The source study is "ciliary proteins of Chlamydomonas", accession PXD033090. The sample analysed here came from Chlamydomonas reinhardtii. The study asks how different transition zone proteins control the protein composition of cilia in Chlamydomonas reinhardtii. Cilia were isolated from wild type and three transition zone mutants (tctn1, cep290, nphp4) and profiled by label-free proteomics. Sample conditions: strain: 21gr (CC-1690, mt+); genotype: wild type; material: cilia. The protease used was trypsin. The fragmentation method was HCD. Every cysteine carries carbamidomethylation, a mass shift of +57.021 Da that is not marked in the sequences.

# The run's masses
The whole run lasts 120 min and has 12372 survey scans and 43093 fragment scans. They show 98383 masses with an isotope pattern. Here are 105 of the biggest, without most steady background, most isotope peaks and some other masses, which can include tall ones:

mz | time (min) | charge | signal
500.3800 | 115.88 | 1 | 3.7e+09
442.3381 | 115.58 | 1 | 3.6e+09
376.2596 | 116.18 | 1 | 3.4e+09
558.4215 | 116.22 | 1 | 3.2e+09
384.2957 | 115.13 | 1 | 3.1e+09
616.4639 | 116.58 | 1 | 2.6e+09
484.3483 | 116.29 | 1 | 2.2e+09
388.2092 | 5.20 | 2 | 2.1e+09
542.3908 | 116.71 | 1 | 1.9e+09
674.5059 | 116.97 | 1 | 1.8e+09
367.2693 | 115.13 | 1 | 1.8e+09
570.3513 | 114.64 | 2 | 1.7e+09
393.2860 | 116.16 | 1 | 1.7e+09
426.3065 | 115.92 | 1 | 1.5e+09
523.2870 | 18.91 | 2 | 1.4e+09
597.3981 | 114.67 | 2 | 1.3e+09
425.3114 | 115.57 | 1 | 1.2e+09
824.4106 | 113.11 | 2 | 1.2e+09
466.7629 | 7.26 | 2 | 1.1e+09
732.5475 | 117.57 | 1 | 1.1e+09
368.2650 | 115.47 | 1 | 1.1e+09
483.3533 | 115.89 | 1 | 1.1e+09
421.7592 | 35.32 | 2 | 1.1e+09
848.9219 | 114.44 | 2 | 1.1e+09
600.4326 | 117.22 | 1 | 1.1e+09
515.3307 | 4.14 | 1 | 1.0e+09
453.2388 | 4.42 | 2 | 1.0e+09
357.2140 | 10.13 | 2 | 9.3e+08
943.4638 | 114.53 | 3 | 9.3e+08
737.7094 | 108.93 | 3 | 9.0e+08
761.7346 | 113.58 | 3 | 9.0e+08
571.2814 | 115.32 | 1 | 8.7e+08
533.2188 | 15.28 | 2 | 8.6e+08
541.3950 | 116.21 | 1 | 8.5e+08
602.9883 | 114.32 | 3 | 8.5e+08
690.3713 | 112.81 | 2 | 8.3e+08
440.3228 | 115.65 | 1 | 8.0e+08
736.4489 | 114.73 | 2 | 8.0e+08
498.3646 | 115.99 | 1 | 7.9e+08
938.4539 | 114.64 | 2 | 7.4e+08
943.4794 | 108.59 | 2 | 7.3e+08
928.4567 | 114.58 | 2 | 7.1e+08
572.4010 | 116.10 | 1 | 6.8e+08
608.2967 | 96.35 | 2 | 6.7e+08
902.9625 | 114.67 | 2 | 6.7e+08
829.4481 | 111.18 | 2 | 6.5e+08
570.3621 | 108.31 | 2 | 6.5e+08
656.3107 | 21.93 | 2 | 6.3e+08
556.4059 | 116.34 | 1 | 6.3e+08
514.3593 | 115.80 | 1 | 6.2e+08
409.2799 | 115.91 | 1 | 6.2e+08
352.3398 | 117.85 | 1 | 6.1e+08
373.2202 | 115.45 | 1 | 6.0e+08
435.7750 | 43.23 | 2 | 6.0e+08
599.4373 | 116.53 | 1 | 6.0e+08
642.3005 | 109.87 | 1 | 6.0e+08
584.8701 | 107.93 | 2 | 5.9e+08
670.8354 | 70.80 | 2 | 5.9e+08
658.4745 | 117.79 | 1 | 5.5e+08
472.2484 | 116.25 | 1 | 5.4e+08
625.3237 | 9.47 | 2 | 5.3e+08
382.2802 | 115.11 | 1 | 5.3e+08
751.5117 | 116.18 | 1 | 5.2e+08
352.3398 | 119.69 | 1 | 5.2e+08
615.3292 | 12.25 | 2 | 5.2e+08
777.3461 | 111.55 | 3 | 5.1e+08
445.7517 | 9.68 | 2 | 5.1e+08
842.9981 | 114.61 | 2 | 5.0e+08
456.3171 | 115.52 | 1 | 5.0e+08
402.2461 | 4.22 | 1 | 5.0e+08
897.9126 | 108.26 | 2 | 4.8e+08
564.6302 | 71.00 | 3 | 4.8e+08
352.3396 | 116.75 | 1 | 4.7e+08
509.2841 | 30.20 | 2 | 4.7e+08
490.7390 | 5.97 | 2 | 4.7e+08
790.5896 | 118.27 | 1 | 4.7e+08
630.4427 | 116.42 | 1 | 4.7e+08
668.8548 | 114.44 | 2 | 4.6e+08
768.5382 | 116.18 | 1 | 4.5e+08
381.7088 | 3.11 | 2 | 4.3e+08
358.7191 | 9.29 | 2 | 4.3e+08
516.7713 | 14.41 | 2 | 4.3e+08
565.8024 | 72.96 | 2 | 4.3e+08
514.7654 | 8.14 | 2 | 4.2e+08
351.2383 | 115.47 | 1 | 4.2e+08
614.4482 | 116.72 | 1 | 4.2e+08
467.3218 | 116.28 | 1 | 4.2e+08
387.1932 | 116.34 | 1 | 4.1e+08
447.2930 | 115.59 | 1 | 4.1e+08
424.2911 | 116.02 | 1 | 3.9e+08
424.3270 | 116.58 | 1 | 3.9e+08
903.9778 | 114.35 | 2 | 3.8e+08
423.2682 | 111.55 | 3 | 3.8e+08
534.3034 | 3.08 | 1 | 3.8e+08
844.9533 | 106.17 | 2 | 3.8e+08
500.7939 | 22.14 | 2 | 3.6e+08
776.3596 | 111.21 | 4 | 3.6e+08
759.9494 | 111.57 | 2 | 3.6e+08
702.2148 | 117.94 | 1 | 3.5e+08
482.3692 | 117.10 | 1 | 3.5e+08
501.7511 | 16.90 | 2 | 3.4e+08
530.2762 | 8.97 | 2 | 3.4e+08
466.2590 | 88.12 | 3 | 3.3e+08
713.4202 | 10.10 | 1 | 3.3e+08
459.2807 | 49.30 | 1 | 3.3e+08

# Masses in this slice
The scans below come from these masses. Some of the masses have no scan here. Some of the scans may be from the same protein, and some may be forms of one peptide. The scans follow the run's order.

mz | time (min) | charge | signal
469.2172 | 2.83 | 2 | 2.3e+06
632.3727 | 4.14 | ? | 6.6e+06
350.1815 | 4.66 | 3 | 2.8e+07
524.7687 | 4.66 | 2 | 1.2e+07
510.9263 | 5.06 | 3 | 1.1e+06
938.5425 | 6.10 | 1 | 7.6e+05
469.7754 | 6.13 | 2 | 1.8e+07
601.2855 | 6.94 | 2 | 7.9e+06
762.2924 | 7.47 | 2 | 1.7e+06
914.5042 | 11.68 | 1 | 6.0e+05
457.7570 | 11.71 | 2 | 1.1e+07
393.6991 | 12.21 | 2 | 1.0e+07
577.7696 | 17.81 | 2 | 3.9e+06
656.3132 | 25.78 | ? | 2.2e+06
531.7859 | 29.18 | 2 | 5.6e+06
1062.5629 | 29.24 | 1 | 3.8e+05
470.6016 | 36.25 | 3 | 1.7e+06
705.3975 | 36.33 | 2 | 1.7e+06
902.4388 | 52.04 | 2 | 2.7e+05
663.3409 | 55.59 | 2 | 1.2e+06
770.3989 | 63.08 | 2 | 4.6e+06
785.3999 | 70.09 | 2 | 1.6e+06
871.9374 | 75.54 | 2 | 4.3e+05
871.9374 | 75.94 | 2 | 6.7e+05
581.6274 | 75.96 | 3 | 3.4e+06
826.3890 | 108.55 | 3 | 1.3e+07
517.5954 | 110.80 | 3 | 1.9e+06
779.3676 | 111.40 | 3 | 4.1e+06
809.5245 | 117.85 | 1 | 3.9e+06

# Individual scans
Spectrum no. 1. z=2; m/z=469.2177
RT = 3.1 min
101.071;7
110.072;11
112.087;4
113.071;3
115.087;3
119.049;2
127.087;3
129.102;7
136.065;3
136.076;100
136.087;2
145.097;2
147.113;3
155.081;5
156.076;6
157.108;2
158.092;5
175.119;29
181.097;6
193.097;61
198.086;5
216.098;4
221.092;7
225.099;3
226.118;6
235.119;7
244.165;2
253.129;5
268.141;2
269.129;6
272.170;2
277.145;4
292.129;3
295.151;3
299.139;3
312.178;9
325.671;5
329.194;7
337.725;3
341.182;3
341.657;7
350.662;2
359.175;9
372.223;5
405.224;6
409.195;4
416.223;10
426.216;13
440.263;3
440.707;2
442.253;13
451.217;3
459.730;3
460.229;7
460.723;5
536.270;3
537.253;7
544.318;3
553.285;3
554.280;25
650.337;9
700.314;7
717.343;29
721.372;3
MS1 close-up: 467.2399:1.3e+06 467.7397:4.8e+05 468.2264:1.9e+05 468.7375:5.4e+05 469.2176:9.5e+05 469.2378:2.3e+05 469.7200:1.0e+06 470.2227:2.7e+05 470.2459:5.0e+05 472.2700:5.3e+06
Peptide: GYYQNHR - 0.99
From: ALA-interacting subunit (CHLRE_06g278300v5, A0A2K3DPF9)
Peak identities: y1 at 175.119; y2 at 312.178; y3 at 426.216; y4 at 554.280; y5 at 717.343; y5²⁺ at 359.175; y6²⁺ at 440.707; b2 at 221.092; y1-H2O at 157.108; y1-NH3 at 158.092; y2-NH3 at 295.151; y3-NH3 at 409.195; y4-H2O at 536.270; y4-NH3 at 537.253; y4-NH3²⁺ at 269.129; y5-NH3 at 700.314; y5-NH3²⁺ at 350.662; a2 at 193.097; YQ internal at 292.129; imm Q at 101.071; imm H at 110.072; imm R-NH3 at 112.087; imm Y at 136.076

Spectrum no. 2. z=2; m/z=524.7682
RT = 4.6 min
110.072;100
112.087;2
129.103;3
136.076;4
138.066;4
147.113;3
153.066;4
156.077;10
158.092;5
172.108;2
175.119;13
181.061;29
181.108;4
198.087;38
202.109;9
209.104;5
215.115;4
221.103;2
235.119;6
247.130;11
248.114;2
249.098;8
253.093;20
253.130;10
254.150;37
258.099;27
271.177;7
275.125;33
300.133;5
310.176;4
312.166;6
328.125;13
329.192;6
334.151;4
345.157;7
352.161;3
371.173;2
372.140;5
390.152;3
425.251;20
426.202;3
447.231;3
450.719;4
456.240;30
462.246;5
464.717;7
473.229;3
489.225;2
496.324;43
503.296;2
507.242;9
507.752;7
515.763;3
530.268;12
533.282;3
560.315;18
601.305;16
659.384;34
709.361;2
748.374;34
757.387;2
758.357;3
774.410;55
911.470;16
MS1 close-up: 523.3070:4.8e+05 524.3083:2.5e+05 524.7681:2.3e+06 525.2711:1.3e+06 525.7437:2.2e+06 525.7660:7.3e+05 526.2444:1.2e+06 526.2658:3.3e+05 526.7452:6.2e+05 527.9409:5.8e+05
Peptide: HHDVGATVGR - 0.99
From: Uncharacterized protein (CHLRE_12g485000v5, A8JHR6)
Peak identities: y1 at 175.119; y5 at 503.296; y6 at 560.315; y7 at 659.384; y8 at 774.410; y9 at 911.470; y9²⁺ at 456.240; b2 at 275.125; b3 at 390.152; b4 at 489.225; y1-NH3 at 158.092; y2-NH3 at 215.115; y8-NH3 at 757.387; y9-H2O²⁺ at 447.231; b3-H2O at 372.140; a2 at 247.130; precursor-H2O²⁺ at 515.763; HD internal at 253.093; HDV internal at 352.161; imm H at 110.072; imm R-NH3 at 112.087

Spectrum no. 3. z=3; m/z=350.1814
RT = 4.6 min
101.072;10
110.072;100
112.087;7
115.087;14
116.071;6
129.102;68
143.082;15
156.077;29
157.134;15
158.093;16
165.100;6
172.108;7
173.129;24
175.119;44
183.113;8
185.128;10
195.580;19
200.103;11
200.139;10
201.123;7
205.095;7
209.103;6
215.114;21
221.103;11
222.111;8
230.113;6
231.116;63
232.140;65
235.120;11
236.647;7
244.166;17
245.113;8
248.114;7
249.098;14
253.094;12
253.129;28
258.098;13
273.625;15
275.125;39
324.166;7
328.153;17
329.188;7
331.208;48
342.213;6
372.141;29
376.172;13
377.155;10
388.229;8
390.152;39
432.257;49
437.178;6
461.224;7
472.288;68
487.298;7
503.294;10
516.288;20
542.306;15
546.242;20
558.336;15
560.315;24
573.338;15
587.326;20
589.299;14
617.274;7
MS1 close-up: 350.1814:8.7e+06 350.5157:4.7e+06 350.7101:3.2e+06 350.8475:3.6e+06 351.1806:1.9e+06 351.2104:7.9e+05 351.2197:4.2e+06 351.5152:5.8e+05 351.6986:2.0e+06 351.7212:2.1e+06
Same neutral mass as scan 2, in a different charge state and at about the same time. Recurring here: scan 2's b2, b3, y1, y5 and y6.
Peptide: HHDVGATVGR - 0.99
From: Uncharacterized protein (CHLRE_12g485000v5, A8JHR6)
Peak identities: y1 at 175.119; y2 at 232.140; y3 at 331.208; y4 at 432.257; y5 at 503.294; y6 at 560.315; b2 at 275.125; b3 at 390.152; b3²⁺ at 195.580; b4²⁺ at 245.113; b5 at 546.242; b5²⁺ at 273.625; b6 at 617.274; y1-NH3 at 158.093; y2-NH3 at 215.114; y6-H2O at 542.306; b3-H2O at 372.141; TV-CO internal at 173.129; TV-H2O internal at 183.113; TV internal at 201.123; GAT internal at 230.113; HD internal at 253.094; imm H at 110.072; imm R-NH3 at 112.087

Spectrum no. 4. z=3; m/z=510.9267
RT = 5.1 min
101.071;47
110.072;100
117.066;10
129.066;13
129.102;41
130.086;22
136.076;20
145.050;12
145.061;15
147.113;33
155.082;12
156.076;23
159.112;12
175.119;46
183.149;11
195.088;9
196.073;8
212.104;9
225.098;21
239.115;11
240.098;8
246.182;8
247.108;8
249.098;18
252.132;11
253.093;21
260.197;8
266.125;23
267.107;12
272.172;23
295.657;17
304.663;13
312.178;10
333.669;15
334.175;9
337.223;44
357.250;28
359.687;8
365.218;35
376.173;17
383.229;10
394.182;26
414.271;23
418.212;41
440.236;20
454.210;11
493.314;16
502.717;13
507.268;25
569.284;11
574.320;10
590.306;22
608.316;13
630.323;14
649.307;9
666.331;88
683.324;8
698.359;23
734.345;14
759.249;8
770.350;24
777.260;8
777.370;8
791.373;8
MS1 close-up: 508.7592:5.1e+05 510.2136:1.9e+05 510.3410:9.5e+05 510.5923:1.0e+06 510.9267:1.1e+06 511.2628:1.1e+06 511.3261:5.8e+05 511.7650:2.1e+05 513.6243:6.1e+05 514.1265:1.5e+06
Peptide: HQQLTQQPEQHR as its M+1 isotope - 0.99
From: dual-specificity kinase (CHLRE_02g146500v5, A0A2K3E3Q1)
Peak identities: y1 at 175.119; y2 at 312.178; y3 at 440.236; y4 at 569.284; y5 at 666.331; y5²⁺ at 333.669; b2 at 266.125; b3 at 394.182; b4 at 507.268; b5 at 608.316; b5²⁺ at 304.663; y5-NH3 at 649.307; y6-NH3 at 777.370; b2-NH3 at 249.098; b3-H2O at 376.173; b5-H2O at 590.306; b5-H2O²⁺ at 295.657; b6-H2O²⁺ at 359.687; imm Q at 101.071; imm H at 110.072

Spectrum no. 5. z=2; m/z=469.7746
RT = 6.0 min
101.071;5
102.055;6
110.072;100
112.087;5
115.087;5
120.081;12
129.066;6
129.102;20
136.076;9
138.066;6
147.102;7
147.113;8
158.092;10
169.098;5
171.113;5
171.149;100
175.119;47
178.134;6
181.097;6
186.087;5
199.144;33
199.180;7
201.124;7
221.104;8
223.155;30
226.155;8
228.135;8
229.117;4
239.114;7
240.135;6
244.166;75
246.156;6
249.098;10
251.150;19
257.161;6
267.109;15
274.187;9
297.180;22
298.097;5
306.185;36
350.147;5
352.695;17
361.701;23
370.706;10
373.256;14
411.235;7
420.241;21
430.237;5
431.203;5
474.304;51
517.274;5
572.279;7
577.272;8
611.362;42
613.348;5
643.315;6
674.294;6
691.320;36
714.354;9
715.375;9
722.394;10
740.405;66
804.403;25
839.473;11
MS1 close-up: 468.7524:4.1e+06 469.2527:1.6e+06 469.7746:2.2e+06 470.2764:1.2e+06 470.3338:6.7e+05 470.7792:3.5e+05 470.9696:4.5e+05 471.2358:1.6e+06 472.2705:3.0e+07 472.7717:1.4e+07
Peptide: VVEHTVVR - 0.99
From: Uncharacterized protein (CHLRE_12g485000v5, A8JHR6)
Peak identities: y1 at 175.119; y2 at 274.187; y3 at 373.256; y4 at 474.304; y5 at 611.362; y5²⁺ at 306.185; y6 at 740.405; y6²⁺ at 370.706; y7 at 839.473; y7²⁺ at 420.241; b2 at 199.144; y1-NH3 at 158.092; y2-NH3 at 257.161; y5-H2O²⁺ at 297.180; y6-H2O at 722.394; y6-H2O²⁺ at 361.701; y7-H2O²⁺ at 411.235; a2 at 171.149; TV internal at 201.124; HT-H2O internal at 221.104; VE internal at 229.117; HT internal at 239.114; EH-H2O internal at 249.098; EH internal at 267.109; imm E at 102.055; imm H at 110.072; imm R-NH3 at 112.087

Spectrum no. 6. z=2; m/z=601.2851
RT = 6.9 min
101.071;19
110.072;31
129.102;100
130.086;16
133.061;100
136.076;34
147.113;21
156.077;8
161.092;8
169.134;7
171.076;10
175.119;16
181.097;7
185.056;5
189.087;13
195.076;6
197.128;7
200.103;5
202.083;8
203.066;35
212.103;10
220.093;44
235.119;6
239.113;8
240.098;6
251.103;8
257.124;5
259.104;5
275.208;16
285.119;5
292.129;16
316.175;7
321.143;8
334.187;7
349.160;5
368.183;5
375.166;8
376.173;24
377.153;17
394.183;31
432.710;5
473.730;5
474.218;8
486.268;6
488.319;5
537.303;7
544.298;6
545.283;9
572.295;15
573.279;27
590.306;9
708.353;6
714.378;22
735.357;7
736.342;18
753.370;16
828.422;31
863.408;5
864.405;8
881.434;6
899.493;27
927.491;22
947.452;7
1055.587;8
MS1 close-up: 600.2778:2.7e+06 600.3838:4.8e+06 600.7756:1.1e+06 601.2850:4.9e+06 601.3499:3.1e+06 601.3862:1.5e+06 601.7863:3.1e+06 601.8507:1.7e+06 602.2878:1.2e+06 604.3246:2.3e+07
Peptide: QQHPVYQTSN - 0.99
From: Uncharacterized protein (CHLRE_12g485000v5, A8JHR6)
Peak identities: y1 at 133.061; y2 at 220.093; y3 at 321.143; b2 at 257.124; b3 at 394.183; b5 at 590.306; b6 at 753.370; b7 at 881.434; y2-H2O at 202.083; y2-NH3 at 203.066; b2-H2O at 239.113; b2-NH3 at 240.098; b3-H2O at 376.173; b3-NH3 at 377.153; b5-H2O at 572.295; b5-NH3 at 573.279; b6-H2O at 735.357; b6-NH3 at 736.342; b6-H2O²⁺ at 368.183; b7-H2O at 863.408; b7-NH3 at 864.405; b7-NH3²⁺ at 432.710; a1 at 101.071; TS-CO internal at 161.092; PV-CO internal at 169.134; TS-H2O internal at 171.076; TS internal at 189.087; PV internal at 197.128; HP internal at 235.119; YQ internal at 292.129; HPV internal at 334.187; imm H at 110.072; imm Y at 136.076

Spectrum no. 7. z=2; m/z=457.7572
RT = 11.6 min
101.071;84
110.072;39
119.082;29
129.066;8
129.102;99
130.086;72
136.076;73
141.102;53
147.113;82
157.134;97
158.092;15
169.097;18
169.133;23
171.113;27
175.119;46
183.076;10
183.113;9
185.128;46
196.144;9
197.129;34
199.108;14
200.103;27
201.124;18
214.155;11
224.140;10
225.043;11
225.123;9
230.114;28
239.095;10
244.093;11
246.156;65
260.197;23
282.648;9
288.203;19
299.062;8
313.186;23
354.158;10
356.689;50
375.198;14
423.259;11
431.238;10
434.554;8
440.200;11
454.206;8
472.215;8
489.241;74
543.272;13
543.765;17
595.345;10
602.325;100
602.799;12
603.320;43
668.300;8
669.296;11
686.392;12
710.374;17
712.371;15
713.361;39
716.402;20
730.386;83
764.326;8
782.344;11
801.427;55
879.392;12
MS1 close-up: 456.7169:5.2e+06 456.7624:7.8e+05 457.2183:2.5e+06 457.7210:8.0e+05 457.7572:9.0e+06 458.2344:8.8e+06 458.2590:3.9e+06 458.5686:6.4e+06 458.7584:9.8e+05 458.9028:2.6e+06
Peptide: LAQLNEAR - 0.99
From: Uncharacterized protein (CHLRE_12g485000v5, A8JHR6)
Peak identities: y1 at 175.119; y2 at 246.156; y3 at 375.198; y4 at 489.241; y5 at 602.325; y6 at 730.386; y7 at 801.427; b2 at 185.128; b3 at 313.186; y1-NH3 at 158.092; y4-NH3 at 472.215; y6-H2O at 712.371; y6-NH3 at 713.361; y6-H2O²⁺ at 356.689; a2 at 157.134; imm Q at 101.071
Further peaks fit a co-eluting peptide: APTQAGHDTAYLK [z=3] - y1 at 147.113; b2 at 169.097; y2 at 260.197; y3 at 423.259; y5 at 595.345; y6 at 710.374; b9 at 879.392

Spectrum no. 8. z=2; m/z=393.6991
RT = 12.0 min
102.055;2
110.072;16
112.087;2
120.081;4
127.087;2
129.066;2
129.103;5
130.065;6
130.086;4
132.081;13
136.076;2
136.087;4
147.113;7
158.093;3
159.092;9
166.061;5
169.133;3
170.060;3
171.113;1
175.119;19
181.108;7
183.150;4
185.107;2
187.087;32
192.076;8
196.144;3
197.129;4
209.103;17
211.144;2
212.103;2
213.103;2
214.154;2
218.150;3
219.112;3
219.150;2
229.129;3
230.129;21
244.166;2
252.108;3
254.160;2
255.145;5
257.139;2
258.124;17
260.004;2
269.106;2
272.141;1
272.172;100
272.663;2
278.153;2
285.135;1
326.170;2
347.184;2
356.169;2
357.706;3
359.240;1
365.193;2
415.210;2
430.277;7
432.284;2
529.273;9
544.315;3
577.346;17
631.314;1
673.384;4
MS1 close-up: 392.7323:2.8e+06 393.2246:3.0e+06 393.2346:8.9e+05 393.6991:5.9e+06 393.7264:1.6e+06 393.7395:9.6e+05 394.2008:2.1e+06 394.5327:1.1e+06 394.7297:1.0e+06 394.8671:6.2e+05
Peptide: AWAADPR - 0.80
From: Uncharacterized protein (CHLRE_12g485000v5, A8JHR6), if the peptide is right
Peak identities: y1 at 175.119; y2 at 272.172; y5 at 529.273; b2 at 258.124; y1-NH3 at 158.093; y2-H2O at 254.160; y2-NH3 at 255.145; a2 at 230.129; imm R-NH3 at 112.087; imm W at 159.092

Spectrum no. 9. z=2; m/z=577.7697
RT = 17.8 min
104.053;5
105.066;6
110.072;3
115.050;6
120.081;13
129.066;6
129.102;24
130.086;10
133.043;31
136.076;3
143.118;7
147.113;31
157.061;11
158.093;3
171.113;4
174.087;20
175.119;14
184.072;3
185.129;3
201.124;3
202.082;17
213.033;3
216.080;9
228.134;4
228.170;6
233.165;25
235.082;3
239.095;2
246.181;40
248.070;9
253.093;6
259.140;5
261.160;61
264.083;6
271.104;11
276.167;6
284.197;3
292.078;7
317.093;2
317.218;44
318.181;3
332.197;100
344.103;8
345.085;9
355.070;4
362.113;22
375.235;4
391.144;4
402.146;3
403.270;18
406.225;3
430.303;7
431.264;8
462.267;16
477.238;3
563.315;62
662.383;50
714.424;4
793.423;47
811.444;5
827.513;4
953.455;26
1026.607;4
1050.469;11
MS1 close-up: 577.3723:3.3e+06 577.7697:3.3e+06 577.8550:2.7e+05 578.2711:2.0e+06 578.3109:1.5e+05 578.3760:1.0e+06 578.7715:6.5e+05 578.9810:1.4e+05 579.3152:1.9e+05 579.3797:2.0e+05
Peptide: NSCMVTSVTR - 0.99
From: Uncharacterized protein (CHLRE_12g485000v5, A8JHR6)
Peak identities: y1 at 175.119; y2 at 276.167; y3 at 375.235; y4 at 462.267; y5 at 563.315; y6 at 662.383; y7 at 793.423; y8 at 953.455; b2 at 202.082; b3 at 362.113; y1-NH3 at 158.093; y2-NH3 at 259.140; b2-H2O at 184.072; b3-H2O at 344.103; b3-NH3 at 345.085; a2 at 174.087; CMV internal at 391.144; imm M at 104.053; imm C(cam) at 133.043

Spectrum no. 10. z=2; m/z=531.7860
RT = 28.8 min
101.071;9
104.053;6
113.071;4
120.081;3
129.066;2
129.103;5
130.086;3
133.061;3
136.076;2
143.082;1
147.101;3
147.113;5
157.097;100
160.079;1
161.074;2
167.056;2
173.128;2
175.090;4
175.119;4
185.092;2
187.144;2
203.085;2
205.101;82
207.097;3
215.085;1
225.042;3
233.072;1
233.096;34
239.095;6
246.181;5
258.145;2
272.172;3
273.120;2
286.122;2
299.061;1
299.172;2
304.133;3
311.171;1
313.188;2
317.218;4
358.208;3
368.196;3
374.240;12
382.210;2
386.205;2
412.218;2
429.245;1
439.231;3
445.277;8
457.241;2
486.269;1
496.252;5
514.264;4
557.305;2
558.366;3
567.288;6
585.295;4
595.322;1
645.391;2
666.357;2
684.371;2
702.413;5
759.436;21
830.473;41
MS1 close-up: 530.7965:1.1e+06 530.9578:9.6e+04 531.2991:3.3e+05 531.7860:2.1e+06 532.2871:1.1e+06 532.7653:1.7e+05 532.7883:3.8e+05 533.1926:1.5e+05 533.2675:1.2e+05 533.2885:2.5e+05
Peptide: TMAGGSLAGAVK - 0.99
From: Uncharacterized protein (CHLRE_12g485000v5, A8JHR6)
Peak identities: y1 at 147.113; y2 at 246.181; y3 at 317.218; y4 at 374.240; y5 at 445.277; y6 at 558.366; y7 at 645.391; y8 at 702.413; y9 at 759.436; y10 at 830.473; b2 at 233.096; b3 at 304.133; y1-H2O at 129.103; y1-NH3 at 130.086; b2-H2O at 215.085; b3-H2O at 286.122; a2 at 205.101; AG-CO internal at 101.071; AG internal at 129.066; MA-CO internal at 175.090; MA internal at 203.085; GSL internal at 258.145; AGGS internal at 273.120; AGAV internal at 299.172; LAGA internal at 313.188; imm M at 104.053

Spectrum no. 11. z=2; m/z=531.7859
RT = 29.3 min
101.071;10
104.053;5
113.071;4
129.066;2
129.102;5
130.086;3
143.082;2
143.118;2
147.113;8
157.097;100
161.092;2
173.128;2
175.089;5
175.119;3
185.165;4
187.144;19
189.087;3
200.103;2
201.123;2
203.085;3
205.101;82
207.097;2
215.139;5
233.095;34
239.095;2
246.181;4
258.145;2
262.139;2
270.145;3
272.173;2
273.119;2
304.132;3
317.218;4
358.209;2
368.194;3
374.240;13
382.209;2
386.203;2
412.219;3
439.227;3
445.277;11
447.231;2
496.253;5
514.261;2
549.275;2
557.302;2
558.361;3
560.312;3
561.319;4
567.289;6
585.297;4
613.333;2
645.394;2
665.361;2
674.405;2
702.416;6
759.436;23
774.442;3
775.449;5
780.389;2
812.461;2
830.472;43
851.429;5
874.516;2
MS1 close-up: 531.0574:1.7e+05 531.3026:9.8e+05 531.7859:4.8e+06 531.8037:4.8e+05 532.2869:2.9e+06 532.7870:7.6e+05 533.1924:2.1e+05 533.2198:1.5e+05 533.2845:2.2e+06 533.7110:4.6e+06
The same precursor as scan 10. The peaks in common include that scan's y3, y4, y5, y6, y7, y8, y9 and y10.
Peptide: TMAGGSLAGAVK - 0.99
From: Uncharacterized protein (CHLRE_12g485000v5, A8JHR6)
Peak identities: y1 at 147.113; y2 at 246.181; y3 at 317.218; y4 at 374.240; y5 at 445.277; y6 at 558.361; y7 at 645.394; y8 at 702.416; y9 at 759.436; y10 at 830.472; b2 at 233.095; b3 at 304.132; y1-H2O at 129.102; y1-NH3 at 130.086; y10-H2O at 812.461; a2 at 205.101; AG-CO internal at 101.071; AG internal at 129.066; SL-CO internal at 173.128; MA-CO internal at 175.089; AGA internal at 200.103; SL internal at 201.123; MA internal at 203.085; GSL internal at 258.145; AGGS internal at 273.119; imm M at 104.053

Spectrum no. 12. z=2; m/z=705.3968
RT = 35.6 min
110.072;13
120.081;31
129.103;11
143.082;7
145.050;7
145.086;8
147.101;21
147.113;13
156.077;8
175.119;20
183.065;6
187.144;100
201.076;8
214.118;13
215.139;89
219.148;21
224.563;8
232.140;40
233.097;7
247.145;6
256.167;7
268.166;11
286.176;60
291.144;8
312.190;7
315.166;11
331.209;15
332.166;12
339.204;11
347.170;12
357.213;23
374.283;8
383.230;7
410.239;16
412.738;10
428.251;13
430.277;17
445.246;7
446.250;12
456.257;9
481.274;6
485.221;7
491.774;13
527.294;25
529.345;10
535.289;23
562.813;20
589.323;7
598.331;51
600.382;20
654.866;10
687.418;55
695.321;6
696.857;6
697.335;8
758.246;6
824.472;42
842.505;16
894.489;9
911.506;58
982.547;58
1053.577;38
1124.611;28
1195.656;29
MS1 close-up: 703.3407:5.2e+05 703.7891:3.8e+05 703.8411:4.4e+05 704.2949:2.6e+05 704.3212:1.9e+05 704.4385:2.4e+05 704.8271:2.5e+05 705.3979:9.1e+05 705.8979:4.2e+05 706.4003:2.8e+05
Peptide: TAAALASHLLASQR - 0.99
From: Uncharacterized protein (CHLRE_15g639200v5, A0A2K3CWQ3)
Peak identities: y1 at 175.119; y6 at 687.418; y7 at 824.472; y7²⁺ at 412.738; y8 at 911.506; y8²⁺ at 456.257; y9 at 982.547; y9²⁺ at 491.774; y13²⁺ at 654.866; b4 at 315.166; b5 at 428.251; y8-NH3 at 894.489; b5-H2O at 410.239; b6-H2O at 481.274; AAA internal at 214.118; AAL internal at 256.167; imm H at 110.072

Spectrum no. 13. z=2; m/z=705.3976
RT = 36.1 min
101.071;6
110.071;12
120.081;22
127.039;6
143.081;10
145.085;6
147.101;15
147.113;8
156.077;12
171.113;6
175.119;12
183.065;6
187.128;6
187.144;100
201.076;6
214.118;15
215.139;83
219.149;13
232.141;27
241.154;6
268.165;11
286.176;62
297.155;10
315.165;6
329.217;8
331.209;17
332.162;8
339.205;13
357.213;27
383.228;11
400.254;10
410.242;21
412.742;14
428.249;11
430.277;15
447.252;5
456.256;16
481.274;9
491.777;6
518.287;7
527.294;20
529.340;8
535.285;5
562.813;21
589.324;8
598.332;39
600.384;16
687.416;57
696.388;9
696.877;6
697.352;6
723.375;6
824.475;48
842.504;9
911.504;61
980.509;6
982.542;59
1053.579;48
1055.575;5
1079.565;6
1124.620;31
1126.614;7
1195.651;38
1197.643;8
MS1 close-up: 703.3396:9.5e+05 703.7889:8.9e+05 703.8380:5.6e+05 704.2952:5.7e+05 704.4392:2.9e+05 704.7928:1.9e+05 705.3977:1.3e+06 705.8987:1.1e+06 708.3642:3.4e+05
Same precursor as scan 12. The peaks in common include that scan's y1, y6, y7, y7²⁺, y8, y8²⁺, y9 and y9²⁺.
Peptide: TAAALASHLLASQR - 0.90
From: Uncharacterized protein (CHLRE_15g639200v5, A0A2K3CWQ3)
Peak identities: y1 at 175.119; y6 at 687.416; y7 at 824.475; y7²⁺ at 412.742; y8 at 911.504; y8²⁺ at 456.256; y9 at 982.542; y9²⁺ at 491.777; b4 at 315.165; b5 at 428.249; b8 at 723.375; y8-H2O²⁺ at 447.252; b4-H2O at 297.155; b5-H2O at 410.242; b6-H2O at 481.274; a5 at 400.254; precursor-H2O²⁺ at 696.388; precursor-NH3²⁺ at 696.877; AAA internal at 214.118; imm Q at 101.071; imm H at 110.071

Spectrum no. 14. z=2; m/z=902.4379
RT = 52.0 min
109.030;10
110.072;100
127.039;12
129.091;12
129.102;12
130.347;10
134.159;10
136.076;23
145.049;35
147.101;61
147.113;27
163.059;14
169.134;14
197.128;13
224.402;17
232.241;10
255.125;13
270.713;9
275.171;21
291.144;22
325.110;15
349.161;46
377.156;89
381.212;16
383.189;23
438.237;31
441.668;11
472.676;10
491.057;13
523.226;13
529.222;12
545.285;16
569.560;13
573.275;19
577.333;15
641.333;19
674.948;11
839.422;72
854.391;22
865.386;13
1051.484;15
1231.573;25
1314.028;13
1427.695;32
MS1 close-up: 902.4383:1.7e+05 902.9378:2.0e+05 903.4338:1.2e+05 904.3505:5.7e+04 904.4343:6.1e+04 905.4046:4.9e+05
Peptide: [Gln->pyro-Glu]-QQHPVYQTSNSIYGAK - 0.90
From: Uncharacterized protein (CHLRE_12g485000v5, A8JHR6)
Peak identities: y1 at 147.113; y3 at 275.171; y4 at 438.237; y8 at 839.422; y11 at 1231.573; y13 at 1427.695; b3 at 377.156; b5 at 573.275; y1-H2O at 129.102; a3 at 349.161; a5 at 545.285; PV-CO internal at 169.134; PV internal at 197.128; imm H at 110.072; imm Y at 136.076

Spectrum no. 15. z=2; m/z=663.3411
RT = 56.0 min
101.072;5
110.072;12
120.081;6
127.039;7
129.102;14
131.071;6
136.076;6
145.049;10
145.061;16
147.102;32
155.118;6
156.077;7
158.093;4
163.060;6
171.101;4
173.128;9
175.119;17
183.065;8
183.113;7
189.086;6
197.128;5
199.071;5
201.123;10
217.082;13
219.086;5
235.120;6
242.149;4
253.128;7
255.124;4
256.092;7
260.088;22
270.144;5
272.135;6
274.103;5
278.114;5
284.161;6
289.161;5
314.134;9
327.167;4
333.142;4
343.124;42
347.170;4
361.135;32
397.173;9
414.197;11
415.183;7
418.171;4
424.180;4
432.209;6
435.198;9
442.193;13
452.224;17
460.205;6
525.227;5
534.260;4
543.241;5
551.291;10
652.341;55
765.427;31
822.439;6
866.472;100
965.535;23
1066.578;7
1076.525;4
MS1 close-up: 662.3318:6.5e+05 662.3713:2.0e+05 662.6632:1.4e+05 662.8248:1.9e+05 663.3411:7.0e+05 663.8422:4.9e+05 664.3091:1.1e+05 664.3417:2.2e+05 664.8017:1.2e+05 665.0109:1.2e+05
Peptide: SGDTVTITVYNR - 0.99
From: ALA-interacting subunit (CHLRE_06g278300v5, A0A2K3DPF9)
Peak identities: y1 at 175.119; y2 at 289.161; y3 at 452.224; y4 at 551.291; y5 at 652.341; y6 at 765.427; y7 at 866.472; y8 at 965.535; y9 at 1066.578; b2 at 145.061; b3 at 260.088; b4 at 361.135; b5 at 460.205; y1-NH3 at 158.093; y2-NH3 at 272.135; y3-NH3 at 435.198; y4-NH3 at 534.260; b4-H2O at 343.124; b5-H2O at 442.193; b6-H2O at 543.241; a4 at 333.142; a5 at 432.209; TV-CO internal at 173.128; TV-H2O internal at 183.113; DT-CO internal at 189.086; DT-H2O internal at 199.071; TV internal at 201.123; DT internal at 217.082; GDT-H2O internal at 256.092; GDT internal at 274.103; YN internal at 278.114; imm Y at 136.076

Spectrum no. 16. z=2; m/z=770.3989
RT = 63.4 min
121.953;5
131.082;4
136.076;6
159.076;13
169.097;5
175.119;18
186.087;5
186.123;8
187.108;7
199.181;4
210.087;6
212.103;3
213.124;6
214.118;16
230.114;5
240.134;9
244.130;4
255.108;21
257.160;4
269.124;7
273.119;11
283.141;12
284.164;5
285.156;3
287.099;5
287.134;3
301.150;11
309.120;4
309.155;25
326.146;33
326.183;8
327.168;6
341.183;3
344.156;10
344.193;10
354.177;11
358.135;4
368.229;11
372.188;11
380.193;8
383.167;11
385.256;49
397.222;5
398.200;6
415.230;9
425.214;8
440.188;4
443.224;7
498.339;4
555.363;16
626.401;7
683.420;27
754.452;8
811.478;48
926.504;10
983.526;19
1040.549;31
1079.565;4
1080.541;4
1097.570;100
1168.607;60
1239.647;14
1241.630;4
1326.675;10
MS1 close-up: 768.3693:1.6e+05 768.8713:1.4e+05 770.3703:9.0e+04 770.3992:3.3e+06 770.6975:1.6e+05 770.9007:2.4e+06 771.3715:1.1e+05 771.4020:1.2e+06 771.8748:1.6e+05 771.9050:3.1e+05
Peptide: GGVSAAGGGDGAGAGLPLR - 0.99
From: Uncharacterized protein (CHLRE_12g485000v5, A8JHR6)
Peak identities: y1 at 175.119; y3 at 385.256; y4 at 498.339; y5 at 555.363; y6 at 626.401; y7 at 683.420; y8 at 754.452; y9 at 811.478; y10 at 926.504; y11 at 983.526; y12 at 1040.549; y13 at 1097.570; y14 at 1168.607; y15 at 1239.647; y16 at 1326.675; b3 at 214.118; b4 at 301.150; b5 at 372.188; b6 at 443.224; y3-NH3 at 368.229; y13-H2O at 1079.565; y13-NH3 at 1080.541; b4-H2O at 283.141; b5-H2O at 354.177; b6-H2O at 425.214; a3 at 186.123; a5 at 344.193; a6 at 415.230; SA-CO internal at 131.082; SA internal at 159.076; VS-H2O internal at 169.097; AGG internal at 186.087; VS internal at 187.108; SAA-H2O internal at 212.103; SAA internal at 230.114; GVS internal at 244.130; GGGD internal at 287.099; SAAG internal at 287.134

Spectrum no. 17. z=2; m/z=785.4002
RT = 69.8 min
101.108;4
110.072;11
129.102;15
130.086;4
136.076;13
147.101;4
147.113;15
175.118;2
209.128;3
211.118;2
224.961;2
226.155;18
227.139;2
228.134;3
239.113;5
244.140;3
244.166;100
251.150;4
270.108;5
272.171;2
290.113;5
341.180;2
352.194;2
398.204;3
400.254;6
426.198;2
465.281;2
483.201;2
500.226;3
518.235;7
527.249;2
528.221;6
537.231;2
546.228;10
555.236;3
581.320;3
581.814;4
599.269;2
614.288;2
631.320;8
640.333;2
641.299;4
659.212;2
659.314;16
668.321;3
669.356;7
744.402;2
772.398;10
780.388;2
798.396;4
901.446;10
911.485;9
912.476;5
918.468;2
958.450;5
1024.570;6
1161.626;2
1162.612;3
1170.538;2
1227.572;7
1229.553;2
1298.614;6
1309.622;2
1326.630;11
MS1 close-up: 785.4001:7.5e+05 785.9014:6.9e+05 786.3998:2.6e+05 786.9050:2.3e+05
Peptide: GSYTHLIEGPDGVPK - 0.99
From: Uncharacterized protein (CHLRE_12g485000v5, A8JHR6)
Peak identities: y1 at 147.113; y2 at 244.166; y4 at 400.254; y7 at 669.356; y8 at 798.396; y9 at 911.485; y10 at 1024.570; y11 at 1161.626; y11²⁺ at 581.320; b5 at 546.228; b6 at 659.314; b7 at 772.398; b8 at 901.446; b9 at 958.450; b11 at 1170.538; b12 at 1227.572; b12²⁺ at 614.288; b13 at 1326.630; y1-H2O at 129.102; y1-NH3 at 130.086; y2-H2O at 226.155; y2-NH3 at 227.139; y8-H2O at 780.388; b3-H2O at 290.113; b5-H2O at 528.221; b6-H2O at 641.299; a5 at 518.235; a6 at 631.320; a7 at 744.402; TH-CO internal at 211.118; TH internal at 239.113; HL internal at 251.150; GPD internal at 270.108; THLI internal at 465.281; imm K at 101.108; imm H at 110.072; imm Y at 136.076

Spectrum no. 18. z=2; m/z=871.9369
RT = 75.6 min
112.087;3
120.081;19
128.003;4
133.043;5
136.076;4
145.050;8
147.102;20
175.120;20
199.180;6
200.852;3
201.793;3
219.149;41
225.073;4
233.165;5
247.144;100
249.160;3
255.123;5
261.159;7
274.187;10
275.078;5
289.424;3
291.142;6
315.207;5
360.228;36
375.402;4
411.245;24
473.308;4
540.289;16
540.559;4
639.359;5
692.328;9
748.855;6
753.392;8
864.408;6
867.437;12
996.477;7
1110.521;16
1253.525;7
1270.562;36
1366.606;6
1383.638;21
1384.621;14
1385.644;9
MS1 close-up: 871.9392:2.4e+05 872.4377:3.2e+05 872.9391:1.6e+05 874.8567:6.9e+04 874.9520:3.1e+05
Peptide: VFILCNENNVEHVR - 0.99
From: Uncharacterized protein (CHLRE_12g485000v5, A8JHR6)
Peak identities: y1 at 175.120; y2 at 274.187; y3 at 411.245; y4 at 540.289; y5 at 639.359; y6 at 753.392; y7 at 867.437; y8 at 996.477; y9 at 1110.521; y10 at 1270.562; y11 at 1383.638; y11²⁺ at 692.328; y12²⁺ at 748.855; b2 at 247.144; b3 at 360.228; b4 at 473.308; y10-NH3 at 1253.525; y11-NH3 at 1366.606; a2 at 219.149; FI-CO internal at 233.165; FI internal at 261.159; CN internal at 275.078; imm R-NH3 at 112.087; imm F at 120.081; imm C(cam) at 133.043

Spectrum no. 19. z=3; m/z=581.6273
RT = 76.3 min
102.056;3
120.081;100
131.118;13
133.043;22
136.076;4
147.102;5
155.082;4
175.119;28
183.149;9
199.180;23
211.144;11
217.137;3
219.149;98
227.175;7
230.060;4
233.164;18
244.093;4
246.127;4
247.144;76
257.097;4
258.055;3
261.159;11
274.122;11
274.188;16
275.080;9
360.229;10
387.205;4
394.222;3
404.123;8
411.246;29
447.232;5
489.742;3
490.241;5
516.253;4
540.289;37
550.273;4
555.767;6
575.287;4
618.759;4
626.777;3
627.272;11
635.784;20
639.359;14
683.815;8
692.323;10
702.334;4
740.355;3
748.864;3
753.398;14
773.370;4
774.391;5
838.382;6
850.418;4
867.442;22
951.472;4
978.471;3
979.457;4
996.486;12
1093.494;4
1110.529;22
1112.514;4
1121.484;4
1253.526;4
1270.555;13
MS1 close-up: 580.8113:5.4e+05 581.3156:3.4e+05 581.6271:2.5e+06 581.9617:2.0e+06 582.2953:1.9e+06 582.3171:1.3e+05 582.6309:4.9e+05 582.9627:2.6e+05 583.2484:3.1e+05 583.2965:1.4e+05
Same neutral mass as scan 18, in a different charge state. Shared peaks include that scan's y5, y6, y7, y8, y9, y10, y11²⁺ and y12²⁺.
Peptide: VFILCNENNVEHVR - 0.99
From: Uncharacterized protein (CHLRE_12g485000v5, A8JHR6)
Peak identities: y1 at 175.119; y2 at 274.188; y3 at 411.246; y4 at 540.289; y5 at 639.359; y6 at 753.398; y7 at 867.442; y8 at 996.486; y9 at 1110.529; y9²⁺ at 555.767; y10 at 1270.555; y10²⁺ at 635.784; y11²⁺ at 692.323; y12²⁺ at 748.864; b2 at 247.144; b3 at 360.229; y3-NH3 at 394.222; y7-NH3 at 850.418; y8-H2O at 978.471; y8-NH3 at 979.457; y8-H2O²⁺ at 489.742; y9-NH3 at 1093.494; y10-NH3 at 1253.526; y10-H2O²⁺ at 626.777; y10-NH3²⁺ at 627.272; y11-NH3²⁺ at 683.815; y12-NH3²⁺ at 740.355; a2 at 219.149; IL-CO internal at 199.180; IL internal at 227.175; FI-CO internal at 233.164; NE internal at 244.093; LC-CO internal at 246.127; FI internal at 261.159; LC internal at 274.122; CN internal at 275.080; ILC internal at 387.205; CNE internal at 404.123; imm E at 102.056; imm F at 120.081; imm C(cam) at 133.043

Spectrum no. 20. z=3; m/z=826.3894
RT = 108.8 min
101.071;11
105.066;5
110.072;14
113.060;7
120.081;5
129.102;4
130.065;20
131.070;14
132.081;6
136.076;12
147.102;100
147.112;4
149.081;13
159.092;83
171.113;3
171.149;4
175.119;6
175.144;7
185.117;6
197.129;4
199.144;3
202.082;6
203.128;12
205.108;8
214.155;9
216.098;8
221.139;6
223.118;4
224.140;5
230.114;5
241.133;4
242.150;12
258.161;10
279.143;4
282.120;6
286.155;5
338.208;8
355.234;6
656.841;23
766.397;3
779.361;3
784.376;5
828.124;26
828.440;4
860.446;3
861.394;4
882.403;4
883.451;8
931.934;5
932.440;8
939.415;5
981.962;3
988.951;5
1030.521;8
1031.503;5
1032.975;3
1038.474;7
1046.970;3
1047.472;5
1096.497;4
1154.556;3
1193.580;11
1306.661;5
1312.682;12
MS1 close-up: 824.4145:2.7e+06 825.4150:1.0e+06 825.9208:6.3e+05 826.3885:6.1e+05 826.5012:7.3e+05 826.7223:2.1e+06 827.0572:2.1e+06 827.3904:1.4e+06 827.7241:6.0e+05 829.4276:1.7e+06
Peptide: unassigned

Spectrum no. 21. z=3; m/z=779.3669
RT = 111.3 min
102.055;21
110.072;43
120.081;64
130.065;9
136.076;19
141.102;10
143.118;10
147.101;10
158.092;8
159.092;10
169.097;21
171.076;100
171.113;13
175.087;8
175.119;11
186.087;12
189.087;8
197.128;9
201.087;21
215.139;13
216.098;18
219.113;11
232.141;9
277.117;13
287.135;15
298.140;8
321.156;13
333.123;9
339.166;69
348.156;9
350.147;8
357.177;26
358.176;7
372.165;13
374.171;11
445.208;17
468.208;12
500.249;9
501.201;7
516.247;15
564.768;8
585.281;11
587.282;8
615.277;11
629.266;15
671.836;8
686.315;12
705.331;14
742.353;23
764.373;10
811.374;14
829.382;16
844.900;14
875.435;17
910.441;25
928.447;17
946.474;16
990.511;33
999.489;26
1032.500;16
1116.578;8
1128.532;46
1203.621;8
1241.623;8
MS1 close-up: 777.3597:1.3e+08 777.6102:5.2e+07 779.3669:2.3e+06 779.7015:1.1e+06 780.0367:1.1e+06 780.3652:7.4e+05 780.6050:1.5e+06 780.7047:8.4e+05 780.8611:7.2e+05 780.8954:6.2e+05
Peptide: unknown

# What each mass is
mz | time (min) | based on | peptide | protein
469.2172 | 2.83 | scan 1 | GYYQNHR | ALA-interacting subunit (A0A2K3DPF9)
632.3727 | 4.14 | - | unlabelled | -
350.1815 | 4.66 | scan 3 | HHDVGATVGR | Uncharacterized protein (A8JHR6)
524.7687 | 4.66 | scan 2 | HHDVGATVGR | Uncharacterized protein (A8JHR6)
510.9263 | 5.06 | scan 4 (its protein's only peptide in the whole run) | HQQLTQQPEQHR as its M+1 isotope | dual-specificity kinase (A0A2K3E3Q1) (rests on one peptide)
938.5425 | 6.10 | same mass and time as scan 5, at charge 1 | VVEHTVVR | Uncharacterized protein (A8JHR6)
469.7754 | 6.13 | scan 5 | VVEHTVVR | Uncharacterized protein (A8JHR6)
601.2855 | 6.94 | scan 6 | QQHPVYQTSN | Uncharacterized protein (A8JHR6)
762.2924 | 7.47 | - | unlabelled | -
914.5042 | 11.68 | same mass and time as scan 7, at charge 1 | LAQLNEAR | Uncharacterized protein (A8JHR6)
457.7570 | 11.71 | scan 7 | LAQLNEAR | Uncharacterized protein (A8JHR6)
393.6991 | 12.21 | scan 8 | AWAADPR (uncertain) | Uncharacterized protein (A8JHR6), if the peptide is right
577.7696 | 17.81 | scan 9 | NSCMVTSVTR | Uncharacterized protein (A8JHR6)
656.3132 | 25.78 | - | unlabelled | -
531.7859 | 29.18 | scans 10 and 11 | TMAGGSLAGAVK | Uncharacterized protein (A8JHR6)
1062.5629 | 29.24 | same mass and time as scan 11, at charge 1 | TMAGGSLAGAVK | Uncharacterized protein (A8JHR6)
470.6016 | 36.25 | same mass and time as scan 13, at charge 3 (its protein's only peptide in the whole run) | TAAALASHLLASQR | Uncharacterized protein (A0A2K3CWQ3) (rests on one peptide)
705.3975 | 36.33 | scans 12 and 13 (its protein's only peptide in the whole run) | TAAALASHLLASQR | Uncharacterized protein (A0A2K3CWQ3) (rests on one peptide)
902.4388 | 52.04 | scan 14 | [Gln->pyro-Glu]-QQHPVYQTSNSIYGAK | Uncharacterized protein (A8JHR6)
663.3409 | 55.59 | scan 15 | SGDTVTITVYNR | ALA-interacting subunit (A0A2K3DPF9)
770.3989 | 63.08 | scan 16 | GGVSAAGGGDGAGAGLPLR | Uncharacterized protein (A8JHR6)
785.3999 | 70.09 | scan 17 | GSYTHLIEGPDGVPK | Uncharacterized protein (A8JHR6)
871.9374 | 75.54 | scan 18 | VFILCNENNVEHVR | Uncharacterized protein (A8JHR6)
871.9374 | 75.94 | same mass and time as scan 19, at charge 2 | VFILCNENNVEHVR | Uncharacterized protein (A8JHR6)
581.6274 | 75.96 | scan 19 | VFILCNENNVEHVR | Uncharacterized protein (A8JHR6)
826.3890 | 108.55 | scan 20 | unlabelled | -
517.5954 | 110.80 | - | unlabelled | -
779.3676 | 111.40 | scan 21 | unlabelled | -
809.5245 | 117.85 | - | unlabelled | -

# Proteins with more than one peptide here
- Scans 1 and 15: 2 peptides of ALA-interacting subunit (CHLRE_06g278300v5, A0A2K3DPF9). These scans cover residues 128-134 and 279-290 of its 361 residues.
- Scans 2, 3, 5, 6, 7, 9, 10, 11, 14, 16, 17, 18 and 19: 10 peptides of Uncharacterized protein (CHLRE_12g485000v5, A8JHR6). These scans cover residues 25-39, 70-83, 152-159, 312-331, 367-395, 408-423 and 452-461 of its 471 residues. Scan 8 may belong here too.